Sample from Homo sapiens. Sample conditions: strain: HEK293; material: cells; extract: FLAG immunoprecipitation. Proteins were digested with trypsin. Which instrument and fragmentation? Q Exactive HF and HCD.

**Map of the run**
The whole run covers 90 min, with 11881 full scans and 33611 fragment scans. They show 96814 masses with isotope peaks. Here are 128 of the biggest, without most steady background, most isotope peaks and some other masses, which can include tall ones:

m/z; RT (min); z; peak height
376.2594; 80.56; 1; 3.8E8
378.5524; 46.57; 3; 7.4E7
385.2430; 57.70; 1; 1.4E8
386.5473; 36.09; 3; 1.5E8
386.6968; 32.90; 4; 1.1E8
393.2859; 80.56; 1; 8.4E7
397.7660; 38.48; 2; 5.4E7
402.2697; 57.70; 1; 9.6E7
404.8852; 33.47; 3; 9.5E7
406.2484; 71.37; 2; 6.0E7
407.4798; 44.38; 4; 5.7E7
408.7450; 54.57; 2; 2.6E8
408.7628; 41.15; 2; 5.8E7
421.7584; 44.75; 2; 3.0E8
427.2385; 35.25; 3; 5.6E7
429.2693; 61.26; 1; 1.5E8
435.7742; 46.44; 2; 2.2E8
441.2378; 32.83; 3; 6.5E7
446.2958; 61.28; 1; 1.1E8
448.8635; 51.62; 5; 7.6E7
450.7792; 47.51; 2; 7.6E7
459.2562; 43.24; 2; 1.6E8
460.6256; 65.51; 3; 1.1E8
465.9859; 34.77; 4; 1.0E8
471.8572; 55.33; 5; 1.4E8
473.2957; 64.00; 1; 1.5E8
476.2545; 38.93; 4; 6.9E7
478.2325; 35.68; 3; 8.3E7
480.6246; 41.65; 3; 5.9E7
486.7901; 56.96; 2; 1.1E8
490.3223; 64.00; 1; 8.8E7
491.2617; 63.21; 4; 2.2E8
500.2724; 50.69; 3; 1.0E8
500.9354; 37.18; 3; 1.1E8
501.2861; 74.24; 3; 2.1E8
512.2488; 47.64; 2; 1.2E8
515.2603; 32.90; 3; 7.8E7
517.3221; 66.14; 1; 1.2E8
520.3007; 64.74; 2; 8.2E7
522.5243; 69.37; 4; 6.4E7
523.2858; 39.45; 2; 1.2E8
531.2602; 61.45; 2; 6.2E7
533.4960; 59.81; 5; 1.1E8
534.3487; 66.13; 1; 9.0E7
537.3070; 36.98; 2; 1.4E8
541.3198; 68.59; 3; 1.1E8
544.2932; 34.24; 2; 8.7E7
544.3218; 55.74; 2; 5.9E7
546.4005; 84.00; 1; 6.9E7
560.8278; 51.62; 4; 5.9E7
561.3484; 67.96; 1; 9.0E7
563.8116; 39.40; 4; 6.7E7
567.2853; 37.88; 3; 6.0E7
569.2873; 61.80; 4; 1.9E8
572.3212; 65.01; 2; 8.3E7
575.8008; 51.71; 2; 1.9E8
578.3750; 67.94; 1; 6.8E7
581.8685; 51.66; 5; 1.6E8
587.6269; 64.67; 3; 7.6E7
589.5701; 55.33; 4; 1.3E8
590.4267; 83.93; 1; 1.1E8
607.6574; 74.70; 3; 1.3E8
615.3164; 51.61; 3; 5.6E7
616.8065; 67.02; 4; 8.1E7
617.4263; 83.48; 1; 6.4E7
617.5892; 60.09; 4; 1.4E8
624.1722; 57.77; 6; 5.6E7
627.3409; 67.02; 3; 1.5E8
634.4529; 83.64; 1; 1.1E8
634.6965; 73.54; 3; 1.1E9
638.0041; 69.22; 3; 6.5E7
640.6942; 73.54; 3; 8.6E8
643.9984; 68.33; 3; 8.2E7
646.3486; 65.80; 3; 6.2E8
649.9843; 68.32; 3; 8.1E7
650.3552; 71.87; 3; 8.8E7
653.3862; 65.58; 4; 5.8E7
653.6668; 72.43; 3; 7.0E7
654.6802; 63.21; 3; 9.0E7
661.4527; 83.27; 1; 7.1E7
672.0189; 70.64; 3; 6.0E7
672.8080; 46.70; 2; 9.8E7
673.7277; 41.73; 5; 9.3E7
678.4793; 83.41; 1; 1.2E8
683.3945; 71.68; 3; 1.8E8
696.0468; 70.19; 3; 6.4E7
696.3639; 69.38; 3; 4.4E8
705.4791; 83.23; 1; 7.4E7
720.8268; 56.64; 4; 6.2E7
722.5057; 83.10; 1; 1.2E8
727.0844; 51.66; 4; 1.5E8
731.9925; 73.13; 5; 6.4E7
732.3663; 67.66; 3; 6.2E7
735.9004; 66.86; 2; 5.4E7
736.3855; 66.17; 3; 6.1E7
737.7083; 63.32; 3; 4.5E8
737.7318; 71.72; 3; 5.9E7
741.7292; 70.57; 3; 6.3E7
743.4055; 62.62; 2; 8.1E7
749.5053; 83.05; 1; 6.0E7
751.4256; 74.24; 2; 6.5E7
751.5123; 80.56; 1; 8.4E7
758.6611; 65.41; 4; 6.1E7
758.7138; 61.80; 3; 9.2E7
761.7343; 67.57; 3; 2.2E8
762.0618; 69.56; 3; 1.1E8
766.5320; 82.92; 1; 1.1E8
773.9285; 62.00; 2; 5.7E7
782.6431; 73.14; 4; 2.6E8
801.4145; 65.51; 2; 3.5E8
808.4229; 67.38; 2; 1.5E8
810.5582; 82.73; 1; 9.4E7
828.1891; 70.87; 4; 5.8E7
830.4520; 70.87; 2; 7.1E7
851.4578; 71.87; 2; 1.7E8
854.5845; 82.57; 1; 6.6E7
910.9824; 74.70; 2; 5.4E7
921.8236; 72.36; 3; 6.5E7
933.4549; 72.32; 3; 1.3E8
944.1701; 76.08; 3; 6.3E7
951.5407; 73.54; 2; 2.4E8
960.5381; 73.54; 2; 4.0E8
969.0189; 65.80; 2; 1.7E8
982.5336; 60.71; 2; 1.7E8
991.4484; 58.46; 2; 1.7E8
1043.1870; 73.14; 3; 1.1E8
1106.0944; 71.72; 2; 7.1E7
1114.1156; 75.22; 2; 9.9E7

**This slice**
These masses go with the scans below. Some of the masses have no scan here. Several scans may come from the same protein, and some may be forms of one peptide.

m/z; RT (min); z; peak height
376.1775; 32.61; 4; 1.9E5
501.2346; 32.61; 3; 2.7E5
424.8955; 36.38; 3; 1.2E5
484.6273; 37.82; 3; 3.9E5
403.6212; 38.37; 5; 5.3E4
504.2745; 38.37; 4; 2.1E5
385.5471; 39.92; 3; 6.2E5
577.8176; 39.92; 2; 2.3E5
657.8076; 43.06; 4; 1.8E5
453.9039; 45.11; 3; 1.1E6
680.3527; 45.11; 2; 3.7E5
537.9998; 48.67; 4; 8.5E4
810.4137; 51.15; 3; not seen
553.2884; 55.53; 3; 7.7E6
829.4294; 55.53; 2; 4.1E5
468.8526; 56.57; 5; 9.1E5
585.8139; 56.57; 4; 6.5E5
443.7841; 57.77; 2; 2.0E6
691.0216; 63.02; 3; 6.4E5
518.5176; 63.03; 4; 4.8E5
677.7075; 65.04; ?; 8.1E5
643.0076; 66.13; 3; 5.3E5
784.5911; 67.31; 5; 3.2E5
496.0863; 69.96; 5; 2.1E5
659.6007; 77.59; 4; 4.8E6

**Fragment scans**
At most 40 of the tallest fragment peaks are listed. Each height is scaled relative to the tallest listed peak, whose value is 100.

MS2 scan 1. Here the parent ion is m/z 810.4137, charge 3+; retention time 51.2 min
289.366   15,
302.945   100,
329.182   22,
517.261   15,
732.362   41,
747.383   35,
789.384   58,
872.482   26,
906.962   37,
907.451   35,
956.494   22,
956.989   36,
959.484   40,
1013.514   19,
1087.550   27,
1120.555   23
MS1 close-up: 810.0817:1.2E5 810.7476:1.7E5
Putative peptide: TSSQLVTMHDLKQGLGPSGTSGAR picked at isotope +1
Estimated confidence: good
Competing matches: nothing close
Fragment ions: 329.182 [SQL internal] | 517.261 [b5] | 732.362 [y8] | 747.383 [y22^3] | 789.384 [y9] | 906.962 [y18^2] | 956.494 [y19^2] | 956.989 [y19^2 isotope] | 959.484 [y11] | 1087.550 [y12] | 1120.555 [y22^2]

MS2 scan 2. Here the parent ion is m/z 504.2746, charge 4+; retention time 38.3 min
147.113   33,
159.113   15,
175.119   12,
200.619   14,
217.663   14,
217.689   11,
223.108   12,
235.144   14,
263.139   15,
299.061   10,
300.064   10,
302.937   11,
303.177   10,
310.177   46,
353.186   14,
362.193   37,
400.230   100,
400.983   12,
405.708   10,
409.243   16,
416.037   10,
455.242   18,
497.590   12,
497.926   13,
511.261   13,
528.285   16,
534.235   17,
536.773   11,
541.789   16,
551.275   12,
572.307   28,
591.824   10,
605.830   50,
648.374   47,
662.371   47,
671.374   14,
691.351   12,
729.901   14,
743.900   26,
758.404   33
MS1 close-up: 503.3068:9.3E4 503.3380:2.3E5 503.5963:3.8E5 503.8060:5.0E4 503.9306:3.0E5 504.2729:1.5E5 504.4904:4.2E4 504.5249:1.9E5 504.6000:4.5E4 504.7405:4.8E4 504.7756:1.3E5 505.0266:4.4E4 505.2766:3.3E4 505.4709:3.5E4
Putative peptide: IRNKDRPAMQLYQPGAR
Estimated confidence: good
Competing matches: nothing close
Fragment ions: 175.119 [y1] | 200.619 [y4^2] | 303.177 [y3] | 400.230 [y4] | 511.261 [y5-NH3] | 528.285 [y5] | 605.830 [b10^2] | 662.371 [b11^2] | 691.351 [y6] | 743.900 [b12^2]

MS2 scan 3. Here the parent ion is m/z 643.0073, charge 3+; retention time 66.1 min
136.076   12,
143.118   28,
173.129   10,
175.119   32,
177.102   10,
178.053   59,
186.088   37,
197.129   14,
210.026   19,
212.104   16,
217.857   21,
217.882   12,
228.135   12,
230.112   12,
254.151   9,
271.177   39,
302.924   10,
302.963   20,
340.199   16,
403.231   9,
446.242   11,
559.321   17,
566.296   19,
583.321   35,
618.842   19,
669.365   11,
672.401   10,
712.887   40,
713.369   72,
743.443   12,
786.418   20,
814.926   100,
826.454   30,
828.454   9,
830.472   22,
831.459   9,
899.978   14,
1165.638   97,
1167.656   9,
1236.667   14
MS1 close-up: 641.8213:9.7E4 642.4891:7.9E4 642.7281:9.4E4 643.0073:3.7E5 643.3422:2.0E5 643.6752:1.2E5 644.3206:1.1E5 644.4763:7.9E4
Putative peptide: GAGLGFSTAPNKIFYIDR
Estimated confidence: firm
Competing matches: nothing close
Fragment ions: 136.076 [Imm-Y] | 175.119 [y1] | 186.088 [b3] | 212.104 [PN internal] | 228.135 [GLG internal] | 340.199 [PNK internal] | 403.231 [y3] | 566.296 [y4] | 583.321 [y9^2] | 618.842 [y10^2] | 669.365 [y11^2] | 712.887 [y12^2] | 713.369 [y5] | 786.418 [y13^2] | 814.926 [y14^2] | 826.454 [y6] | 899.978 [y16^2] | 1165.638 [y9] | 1236.667 [y10]

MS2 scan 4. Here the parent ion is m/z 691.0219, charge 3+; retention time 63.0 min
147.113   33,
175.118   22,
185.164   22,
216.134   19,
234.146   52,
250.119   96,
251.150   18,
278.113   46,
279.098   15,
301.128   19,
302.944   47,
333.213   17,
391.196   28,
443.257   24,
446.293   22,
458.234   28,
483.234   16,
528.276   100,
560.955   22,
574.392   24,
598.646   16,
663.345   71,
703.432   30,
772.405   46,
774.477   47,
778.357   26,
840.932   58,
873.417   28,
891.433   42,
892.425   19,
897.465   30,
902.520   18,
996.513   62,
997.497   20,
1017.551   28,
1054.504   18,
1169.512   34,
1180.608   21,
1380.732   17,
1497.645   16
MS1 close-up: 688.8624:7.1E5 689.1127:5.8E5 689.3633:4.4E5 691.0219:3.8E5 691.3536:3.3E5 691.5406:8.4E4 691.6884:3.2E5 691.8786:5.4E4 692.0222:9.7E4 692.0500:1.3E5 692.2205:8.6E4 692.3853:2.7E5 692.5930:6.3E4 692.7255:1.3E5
Putative peptide: NYLHYSLYDQAEKLVSK
Estimated confidence: firm
Competing matches: nothing close
Fragment ions: 147.113 [y1] | 216.134 [y2-H2O] | 234.146 [y2] | 250.119 [a2] | 251.150 [LH internal] | 278.113 [b2] | 279.098 [YD internal] | 301.128 [HY internal] | 333.213 [y3] | 391.196 [b3] | 443.257 [y8-NH3^2] | 446.293 [y4] | 560.955 [y14^3] | 574.392 [y5] | 703.432 [y6] | 772.405 [y13^2] | 774.477 [y7] | 778.357 [b6] | 840.932 [y14^2] | 873.417 [b7-H2O] | 891.433 [b7] | 897.465 [y15^2] | 902.520 [y8] | 1017.551 [y9] | 1054.504 [b8] | 1169.512 [b9] | 1180.608 [y10] | 1380.732 [y12] | 1497.645 [b12]

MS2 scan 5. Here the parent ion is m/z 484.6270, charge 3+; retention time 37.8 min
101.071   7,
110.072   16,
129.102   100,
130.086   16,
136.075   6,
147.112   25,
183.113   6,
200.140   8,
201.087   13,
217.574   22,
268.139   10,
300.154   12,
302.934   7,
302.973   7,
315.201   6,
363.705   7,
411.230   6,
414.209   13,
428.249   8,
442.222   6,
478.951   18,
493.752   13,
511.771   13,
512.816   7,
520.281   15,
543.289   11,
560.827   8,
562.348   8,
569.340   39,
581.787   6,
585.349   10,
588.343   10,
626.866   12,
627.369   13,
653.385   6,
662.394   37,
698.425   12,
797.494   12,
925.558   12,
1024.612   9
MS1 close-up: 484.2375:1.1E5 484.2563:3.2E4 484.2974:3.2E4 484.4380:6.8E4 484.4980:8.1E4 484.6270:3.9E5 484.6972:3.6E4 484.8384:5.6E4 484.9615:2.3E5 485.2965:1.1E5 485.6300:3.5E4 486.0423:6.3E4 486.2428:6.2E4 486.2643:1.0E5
Putative peptide: KAEVVQVIRNPAK
Estimated confidence: firm
Competing matches: nothing close
Fragment ions: 101.071 [Imm-Q] | 129.102 [y1-H2O] | 130.086 [y1-NH3] | 147.112 [y1] | 183.113 [b2-NH3] | 200.140 [b2] | 201.087 [AE internal] | 300.154 [AEV internal] | 315.201 [y3] | 411.230 [b4-NH3] | 428.249 [b4] | 478.951 [precursor-NH3^3] | 512.816 [y9^2] | 560.827 [b10-NH3^2] | 562.348 [y10^2] | 569.340 [b10^2] | 585.349 [y5] | 626.866 [y11^2] | 627.369 [y11^2 isotope] | 653.385 [b12^2] | 662.394 [y12^2] | 698.425 [y6] | 797.494 [y7] | 925.558 [y8] | 1024.612 [y9]

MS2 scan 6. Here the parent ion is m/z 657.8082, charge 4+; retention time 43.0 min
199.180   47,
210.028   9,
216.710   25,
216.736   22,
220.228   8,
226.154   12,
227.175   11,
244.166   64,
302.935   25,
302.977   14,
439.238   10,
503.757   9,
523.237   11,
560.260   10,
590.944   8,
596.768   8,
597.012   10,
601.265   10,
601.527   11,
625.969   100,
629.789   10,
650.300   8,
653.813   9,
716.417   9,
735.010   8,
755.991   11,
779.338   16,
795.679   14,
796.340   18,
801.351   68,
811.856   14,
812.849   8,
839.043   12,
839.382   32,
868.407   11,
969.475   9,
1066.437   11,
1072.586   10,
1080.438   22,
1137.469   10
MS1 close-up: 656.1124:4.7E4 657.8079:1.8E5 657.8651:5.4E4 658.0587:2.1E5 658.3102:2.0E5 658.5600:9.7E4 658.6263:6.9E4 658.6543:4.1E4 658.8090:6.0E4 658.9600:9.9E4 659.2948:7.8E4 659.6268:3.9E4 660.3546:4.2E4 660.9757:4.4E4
Putative peptide: IIHRNDGAENSC(cam)TERDGWC(cam)LPK
Estimated confidence: tentative
Competing matches: nothing close
Fragment ions: 199.180 [a2] | 226.154 [y2-H2O] | 227.175 [b2] | 244.166 [y2] | 439.238 [b8^2] | 503.757 [b9^2] | 523.237 [HRND internal] | 601.265 [y20^4] | 801.351 [y20^3] | 811.856 [y13^2] | 839.043 [y21^3] | 839.382 [y21^3 isotope] | 868.407 [b15-H2O^2]

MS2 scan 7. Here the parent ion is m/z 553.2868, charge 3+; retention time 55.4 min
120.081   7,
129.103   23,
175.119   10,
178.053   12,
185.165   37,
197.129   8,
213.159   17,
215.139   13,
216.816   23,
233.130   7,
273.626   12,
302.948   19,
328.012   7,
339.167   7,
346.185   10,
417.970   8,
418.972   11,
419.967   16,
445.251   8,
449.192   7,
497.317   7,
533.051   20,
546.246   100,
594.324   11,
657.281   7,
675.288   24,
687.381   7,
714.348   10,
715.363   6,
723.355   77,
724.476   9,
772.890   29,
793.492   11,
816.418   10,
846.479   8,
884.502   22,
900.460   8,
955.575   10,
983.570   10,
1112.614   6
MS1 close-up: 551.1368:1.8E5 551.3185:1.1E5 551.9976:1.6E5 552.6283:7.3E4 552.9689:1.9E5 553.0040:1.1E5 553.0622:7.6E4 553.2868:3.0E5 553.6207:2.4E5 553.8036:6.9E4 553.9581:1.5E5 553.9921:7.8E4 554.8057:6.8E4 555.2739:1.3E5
Putative peptide: IVLRLEC(cam)VEPNC(cam)R
Estimated confidence: firm
Competing matches: nothing close
Fragment ions: 175.119 [y1] | 185.165 [a2] | 213.159 [b2] | 273.626 [y4^2] | 449.192 [y3] | 546.246 [y4] | 657.281 [y5-H2O] | 675.288 [y5] | 714.348 [y11-H2O^2] | 723.355 [y11^2] | 724.476 [b6] | 772.890 [y12^2] | 884.502 [b7] | 955.575 [a8] | 983.570 [b8] | 1112.614 [b9]

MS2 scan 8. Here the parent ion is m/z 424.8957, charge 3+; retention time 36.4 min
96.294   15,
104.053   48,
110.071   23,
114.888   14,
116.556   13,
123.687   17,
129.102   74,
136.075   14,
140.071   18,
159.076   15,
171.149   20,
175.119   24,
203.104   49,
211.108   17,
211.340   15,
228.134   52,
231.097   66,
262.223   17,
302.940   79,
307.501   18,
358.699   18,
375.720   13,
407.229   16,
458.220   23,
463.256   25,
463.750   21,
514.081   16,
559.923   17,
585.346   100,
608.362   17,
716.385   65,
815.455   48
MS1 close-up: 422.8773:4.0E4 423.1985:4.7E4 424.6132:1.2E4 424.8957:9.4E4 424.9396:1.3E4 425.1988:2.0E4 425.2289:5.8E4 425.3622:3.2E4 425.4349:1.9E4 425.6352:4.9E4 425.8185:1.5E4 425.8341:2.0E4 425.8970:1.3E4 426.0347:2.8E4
Putative peptide: TEVQVMGGARPK
Estimated confidence: good
Competing matches: nothing close
Fragment ions: 104.053 [Imm-M] | 129.102 [y1-H2O] | 203.104 [a2] | 228.134 [VQ internal] | 231.097 [b2] | 358.699 [y7^2] | 458.220 [b4] | 463.750 [y9-NH3^2] | 585.346 [y6] | 716.385 [y7] | 815.455 [y8]

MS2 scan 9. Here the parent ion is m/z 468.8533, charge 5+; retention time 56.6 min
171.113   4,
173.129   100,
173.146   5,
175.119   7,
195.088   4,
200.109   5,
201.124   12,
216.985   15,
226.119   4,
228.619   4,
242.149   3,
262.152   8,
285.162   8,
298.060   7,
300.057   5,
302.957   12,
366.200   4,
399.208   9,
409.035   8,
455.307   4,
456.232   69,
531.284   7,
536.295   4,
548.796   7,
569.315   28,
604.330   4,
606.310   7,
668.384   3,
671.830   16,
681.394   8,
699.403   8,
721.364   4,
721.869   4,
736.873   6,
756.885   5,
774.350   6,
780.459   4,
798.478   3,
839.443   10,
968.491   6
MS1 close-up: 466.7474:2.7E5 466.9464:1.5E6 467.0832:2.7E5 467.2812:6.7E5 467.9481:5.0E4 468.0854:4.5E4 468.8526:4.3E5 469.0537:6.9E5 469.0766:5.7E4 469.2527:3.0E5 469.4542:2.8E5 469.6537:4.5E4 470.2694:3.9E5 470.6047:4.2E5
Putative peptide: SLESIKGIAVMDKEGNVLGHSR
Estimated confidence: firm
Competing matches: nothing close
Fragment ions: 171.113 [GI internal] | 173.129 [a2] | 175.119 [y1] | 195.088 [GH internal] | 200.109 [y3^2] | 201.124 [b2] | 228.619 [y4^2] | 242.149 [GIA internal] | 262.152 [y2] | 285.162 [y5^2] | 366.200 [y10^3] | 399.208 [y3] | 456.232 [y4] | 548.796 [y10^2] | 569.315 [y5] | 604.330 [y17^3] | 606.310 [y11^2] | 668.384 [y6] | 671.830 [y12^2] | 721.364 [y13^2] | 721.869 [y13^2 isotope] | 756.885 [y14^2] | 839.443 [y8] | 968.491 [y9]

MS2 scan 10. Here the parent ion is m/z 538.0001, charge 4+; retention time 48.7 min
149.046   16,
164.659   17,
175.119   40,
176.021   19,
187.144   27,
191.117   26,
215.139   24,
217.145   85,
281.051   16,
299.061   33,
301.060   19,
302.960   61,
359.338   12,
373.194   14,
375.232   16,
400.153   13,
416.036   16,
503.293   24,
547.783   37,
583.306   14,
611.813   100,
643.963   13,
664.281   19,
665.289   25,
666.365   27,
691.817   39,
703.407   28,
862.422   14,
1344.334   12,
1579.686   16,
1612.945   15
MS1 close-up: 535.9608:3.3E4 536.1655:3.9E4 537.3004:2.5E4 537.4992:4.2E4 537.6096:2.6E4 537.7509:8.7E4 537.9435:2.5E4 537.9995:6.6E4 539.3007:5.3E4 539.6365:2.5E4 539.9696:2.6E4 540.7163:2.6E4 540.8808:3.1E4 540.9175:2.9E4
Putative peptide: AFRC(cam)ETC(cam)GASFVRDDSLR picked at isotope +2
Estimated confidence: good
Competing matches: nothing close
Fragment ions: 175.119 [y1] | 191.117 [a2] | 375.232 [y3] | 547.783 [y9^2] | 583.306 [y10^2] | 611.813 [y11^2] | 664.281 [b5] | 665.289 [b5 isotope] | 691.817 [y12^2]

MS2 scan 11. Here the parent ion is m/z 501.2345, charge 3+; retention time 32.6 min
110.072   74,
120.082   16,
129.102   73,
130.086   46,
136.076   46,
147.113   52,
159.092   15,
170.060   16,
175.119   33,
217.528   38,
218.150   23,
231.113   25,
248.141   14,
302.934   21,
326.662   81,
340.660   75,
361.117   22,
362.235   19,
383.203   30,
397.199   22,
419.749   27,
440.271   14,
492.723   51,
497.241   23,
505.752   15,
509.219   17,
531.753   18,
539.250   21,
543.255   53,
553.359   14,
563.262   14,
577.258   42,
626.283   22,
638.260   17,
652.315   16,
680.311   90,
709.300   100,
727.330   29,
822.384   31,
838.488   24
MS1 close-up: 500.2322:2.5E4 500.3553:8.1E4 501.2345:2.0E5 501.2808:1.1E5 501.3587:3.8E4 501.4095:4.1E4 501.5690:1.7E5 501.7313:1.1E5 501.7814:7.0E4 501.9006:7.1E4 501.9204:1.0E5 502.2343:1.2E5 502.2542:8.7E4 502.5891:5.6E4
Putative peptide: EREQHIAEC(cam)MAK
Estimated confidence: firm
Competing matches: nothing close
Fragment ions: 110.072 [Imm-H] | 129.102 [y1-H2O] | 130.086 [y1-NH3] | 147.113 [y1] | 218.150 [y2] | 340.660 [b5^2] | 361.117 [AEC(cam) internal] | 397.199 [b6^2] | 497.241 [b8^2] | 509.219 [y4] | 543.255 [b4] | 577.258 [b9^2] | 638.260 [y5] | 652.315 [a5] | 680.311 [b5] | 709.300 [y6] | 822.384 [y7]

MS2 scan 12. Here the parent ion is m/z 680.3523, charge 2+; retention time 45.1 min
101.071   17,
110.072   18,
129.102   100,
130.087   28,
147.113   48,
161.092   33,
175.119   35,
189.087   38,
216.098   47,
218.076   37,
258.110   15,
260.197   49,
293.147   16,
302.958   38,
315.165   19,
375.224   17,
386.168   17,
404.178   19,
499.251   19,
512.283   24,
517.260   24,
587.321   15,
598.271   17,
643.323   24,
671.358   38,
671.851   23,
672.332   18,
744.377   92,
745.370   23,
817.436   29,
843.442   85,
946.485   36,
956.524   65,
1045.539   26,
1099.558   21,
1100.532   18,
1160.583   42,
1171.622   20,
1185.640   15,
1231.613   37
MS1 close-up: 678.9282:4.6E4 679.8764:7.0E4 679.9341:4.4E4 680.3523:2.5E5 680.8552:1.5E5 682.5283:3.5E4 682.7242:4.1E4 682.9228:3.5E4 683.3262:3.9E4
Putative peptide: TSSQLVTMHDLK
Estimated confidence: firm
Competing matches: nothing close
Fragment ions: 101.071 [Imm-Q] | 110.072 [Imm-H] | 129.102 [y1-H2O] | 130.087 [y1-NH3] | 147.113 [y1] | 161.092 [a2] | 189.087 [b2] | 216.098 [SQ internal] | 258.110 [b3-H2O] | 260.197 [y2] | 375.224 [y3] | 386.168 [b4-H2O] | 404.178 [b4] | 499.251 [b5-H2O] | 512.283 [y4] | 517.260 [b5] | 643.323 [y5] | 744.377 [y6] | 843.442 [y7] | 956.524 [y8] | 1171.622 [y10]

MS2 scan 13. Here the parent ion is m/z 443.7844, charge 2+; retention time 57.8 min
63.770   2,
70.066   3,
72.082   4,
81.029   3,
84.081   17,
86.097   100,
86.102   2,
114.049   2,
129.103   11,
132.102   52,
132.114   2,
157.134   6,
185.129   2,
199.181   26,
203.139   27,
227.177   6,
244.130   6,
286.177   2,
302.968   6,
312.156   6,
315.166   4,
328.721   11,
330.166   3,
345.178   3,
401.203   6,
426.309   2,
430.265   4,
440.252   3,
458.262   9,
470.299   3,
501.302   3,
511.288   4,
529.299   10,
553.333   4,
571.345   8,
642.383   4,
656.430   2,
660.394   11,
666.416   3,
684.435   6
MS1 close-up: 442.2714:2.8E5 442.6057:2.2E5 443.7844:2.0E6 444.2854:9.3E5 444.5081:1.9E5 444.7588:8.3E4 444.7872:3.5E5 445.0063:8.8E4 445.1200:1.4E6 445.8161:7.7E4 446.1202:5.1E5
Putative peptide: LIKDTLAL
Estimated confidence: firm
Competing matches: nothing close
Fragment ions: 84.081 [Imm-K-NH3] | 86.097 [Imm-L/I] | 132.102 [y1] | 185.129 [y2-H2O] | 199.181 [a2] | 203.139 [y2] | 227.177 [b2] | 244.130 [KD internal] | 286.177 [b5^2] | 312.156 [DTL-H2O internal] | 330.166 [DTL internal] | 345.178 [KDT internal] | 401.203 [DTLA internal] | 458.262 [IKDT internal] | 470.299 [b4] | 553.333 [b5-H2O] | 571.345 [b5] | 642.383 [y6-H2O] | 660.394 [y6] | 666.416 [b6-H2O] | 684.435 [b6]

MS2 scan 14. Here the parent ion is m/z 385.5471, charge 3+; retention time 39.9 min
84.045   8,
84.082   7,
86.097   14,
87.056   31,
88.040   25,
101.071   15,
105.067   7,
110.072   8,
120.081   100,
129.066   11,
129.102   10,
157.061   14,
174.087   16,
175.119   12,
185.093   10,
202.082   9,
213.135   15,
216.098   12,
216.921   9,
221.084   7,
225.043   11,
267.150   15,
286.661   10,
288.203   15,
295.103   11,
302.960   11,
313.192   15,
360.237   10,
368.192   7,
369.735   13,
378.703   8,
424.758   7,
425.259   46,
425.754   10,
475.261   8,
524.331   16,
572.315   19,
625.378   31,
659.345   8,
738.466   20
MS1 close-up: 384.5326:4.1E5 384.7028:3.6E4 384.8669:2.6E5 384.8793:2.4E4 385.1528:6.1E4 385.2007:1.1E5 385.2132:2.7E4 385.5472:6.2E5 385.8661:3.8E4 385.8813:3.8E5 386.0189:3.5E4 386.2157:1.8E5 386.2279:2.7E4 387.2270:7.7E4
Putative peptide: NSSQLTVHLR
Estimated confidence: firm
Competing matches: nothing close
Fragment ions: 84.045 [Imm-Q-NH3] | 86.097 [Imm-L/I] | 87.056 [a1] | 101.071 [Imm-Q] | 110.072 [Imm-H] | 174.087 [a2] | 175.119 [y1] | 202.082 [b2] | 213.135 [y3^2] | 216.098 [SQ internal] | 288.203 [y2] | 313.192 [y5^2] | 369.735 [y6^2] | 424.758 [y7-H2O^2] | 425.259 [y3] | 524.331 [y4] | 625.378 [y5] | 738.466 [y6]
Probable co-eluting peptide: FFTPSPDGRK, 3+, precursor 384.53. Ions: 360.237 [y3] | 475.261 [y4] | 572.315 [y5] | 659.345 [y6]

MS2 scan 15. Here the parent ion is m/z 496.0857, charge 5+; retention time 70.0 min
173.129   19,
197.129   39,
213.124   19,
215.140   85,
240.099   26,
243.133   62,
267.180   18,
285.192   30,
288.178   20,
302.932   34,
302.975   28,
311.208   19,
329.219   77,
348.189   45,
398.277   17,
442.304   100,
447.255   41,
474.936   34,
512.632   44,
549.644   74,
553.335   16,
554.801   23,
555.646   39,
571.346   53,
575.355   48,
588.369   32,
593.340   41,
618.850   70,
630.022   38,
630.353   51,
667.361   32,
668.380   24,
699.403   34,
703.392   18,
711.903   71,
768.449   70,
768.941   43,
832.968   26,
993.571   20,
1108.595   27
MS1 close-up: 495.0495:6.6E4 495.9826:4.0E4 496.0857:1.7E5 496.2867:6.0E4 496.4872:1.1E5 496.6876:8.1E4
Putative peptide: unknown

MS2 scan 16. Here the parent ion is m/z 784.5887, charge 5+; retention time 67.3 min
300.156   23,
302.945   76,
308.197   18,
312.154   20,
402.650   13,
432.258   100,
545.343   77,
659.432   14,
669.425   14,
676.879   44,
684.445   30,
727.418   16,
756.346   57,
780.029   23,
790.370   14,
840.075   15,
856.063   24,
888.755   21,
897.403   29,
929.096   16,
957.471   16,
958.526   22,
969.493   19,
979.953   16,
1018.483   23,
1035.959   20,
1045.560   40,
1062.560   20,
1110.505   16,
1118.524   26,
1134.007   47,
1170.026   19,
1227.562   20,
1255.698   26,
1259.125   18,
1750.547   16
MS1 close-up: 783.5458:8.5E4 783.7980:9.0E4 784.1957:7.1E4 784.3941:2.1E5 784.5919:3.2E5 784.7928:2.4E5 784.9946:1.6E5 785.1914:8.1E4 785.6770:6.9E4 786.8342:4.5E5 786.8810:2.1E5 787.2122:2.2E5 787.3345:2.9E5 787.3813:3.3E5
Putative peptide: LDAPVDYFYRPETQHREGYNNPPISGENLIGLSR picked at isotope +1
Estimated confidence: speculative
Competing matches: LDAPVDYFYRPETQHREGYN(deam)NPPISGENLIGLSR (speculative); LDAPVDYFYRPETQHREGYNN(deam)PPISGENLIGLSR (speculative); LDAPVDYFYRPETQ(deam)HREGYNNPPISGENLIGLSR (speculative)
Fragment ions for the leading candidate: 300.156 [b3] | 308.197 [PPI internal] | 312.154 [PVD internal] | 432.258 [y4] | 545.343 [y5] | 676.879 [y13^2] | 756.346 [b7-H2O] | 780.029 [b19^3] | 856.063 [b21^3] | 958.526 [y9] | 1045.560 [y10] | 1255.698 [y12]

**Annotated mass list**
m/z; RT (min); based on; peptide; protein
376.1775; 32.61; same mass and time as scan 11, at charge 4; EREQHIAEC(cam)MAK; GADD45GIP1
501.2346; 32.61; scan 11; EREQHIAEC(cam)MAK; GADD45GIP1
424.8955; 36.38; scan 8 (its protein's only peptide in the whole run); TEVQVMGGARPK; GPRASP2 (rests on one peptide)
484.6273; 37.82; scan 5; KAEVVQVIRNPAK; CCDC86
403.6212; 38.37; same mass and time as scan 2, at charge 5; IRNKDRPAMQLYQPGAR; UPF3B
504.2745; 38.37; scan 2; IRNKDRPAMQLYQPGAR; UPF3B
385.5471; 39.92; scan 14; NSSQLTVHLR; ZFP64
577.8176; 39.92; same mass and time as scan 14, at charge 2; NSSQLTVHLR; ZFP64
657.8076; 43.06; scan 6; IIHRNDGAENSC(cam)TERDGWC(cam)LPK (uncertain); GTF3C5, if the peptide is right
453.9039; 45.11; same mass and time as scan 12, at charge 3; TSSQLVTMHDLK; GTF3C5
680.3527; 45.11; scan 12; TSSQLVTMHDLK; GTF3C5
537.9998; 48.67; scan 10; AFRC(cam)ETC(cam)GASFVRDDSLR picked at isotope +2; ZFP64
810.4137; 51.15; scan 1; TSSQLVTMHDLKQGLGPSGTSGAR picked at isotope +1; GTF3C5
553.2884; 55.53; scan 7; IVLRLEC(cam)VEPNC(cam)R; RPL36A (or a close relative)
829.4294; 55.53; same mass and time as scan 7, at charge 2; IVLRLEC(cam)VEPNC(cam)R; RPL36A (or a close relative)
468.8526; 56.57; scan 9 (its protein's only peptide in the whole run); SLESIKGIAVMDKEGNVLGHSR; SFXN4 (rests on one peptide)
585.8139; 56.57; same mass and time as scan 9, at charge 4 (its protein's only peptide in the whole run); SLESIKGIAVMDKEGNVLGHSR; SFXN4 (rests on one peptide)
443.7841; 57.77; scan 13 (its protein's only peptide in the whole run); LIKDTLAL; ATG101 (rests on one peptide)
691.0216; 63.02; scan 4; NYLHYSLYDQAEKLVSK; PSMD3
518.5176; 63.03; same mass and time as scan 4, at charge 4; NYLHYSLYDQAEKLVSK; PSMD3
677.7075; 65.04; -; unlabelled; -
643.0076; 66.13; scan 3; GAGLGFSTAPNKIFYIDR; KNOP1
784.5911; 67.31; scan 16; LDAPVDYFYRPETQHREGYNNPPISGENLIGLSR picked at isotope +1 (only a guess); GTF3C5, if the peptide is right
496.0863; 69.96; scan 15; unlabelled; -
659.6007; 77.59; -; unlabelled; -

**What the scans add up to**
- Scans 1 and 12: 2 peptides of General transcription factor 3C polypeptide 5 (GTF3C5, Q9Y5Q8). These scans cover residues 356-379 of its 519 residues. Scans 6 and 16 may belong here too.
- Scans 10 and 14: 2 peptides of Zinc finger protein 64 (ZFP64, Q9NTW7). These scans cover residues 242-251 and 579-596 of its 645 residues.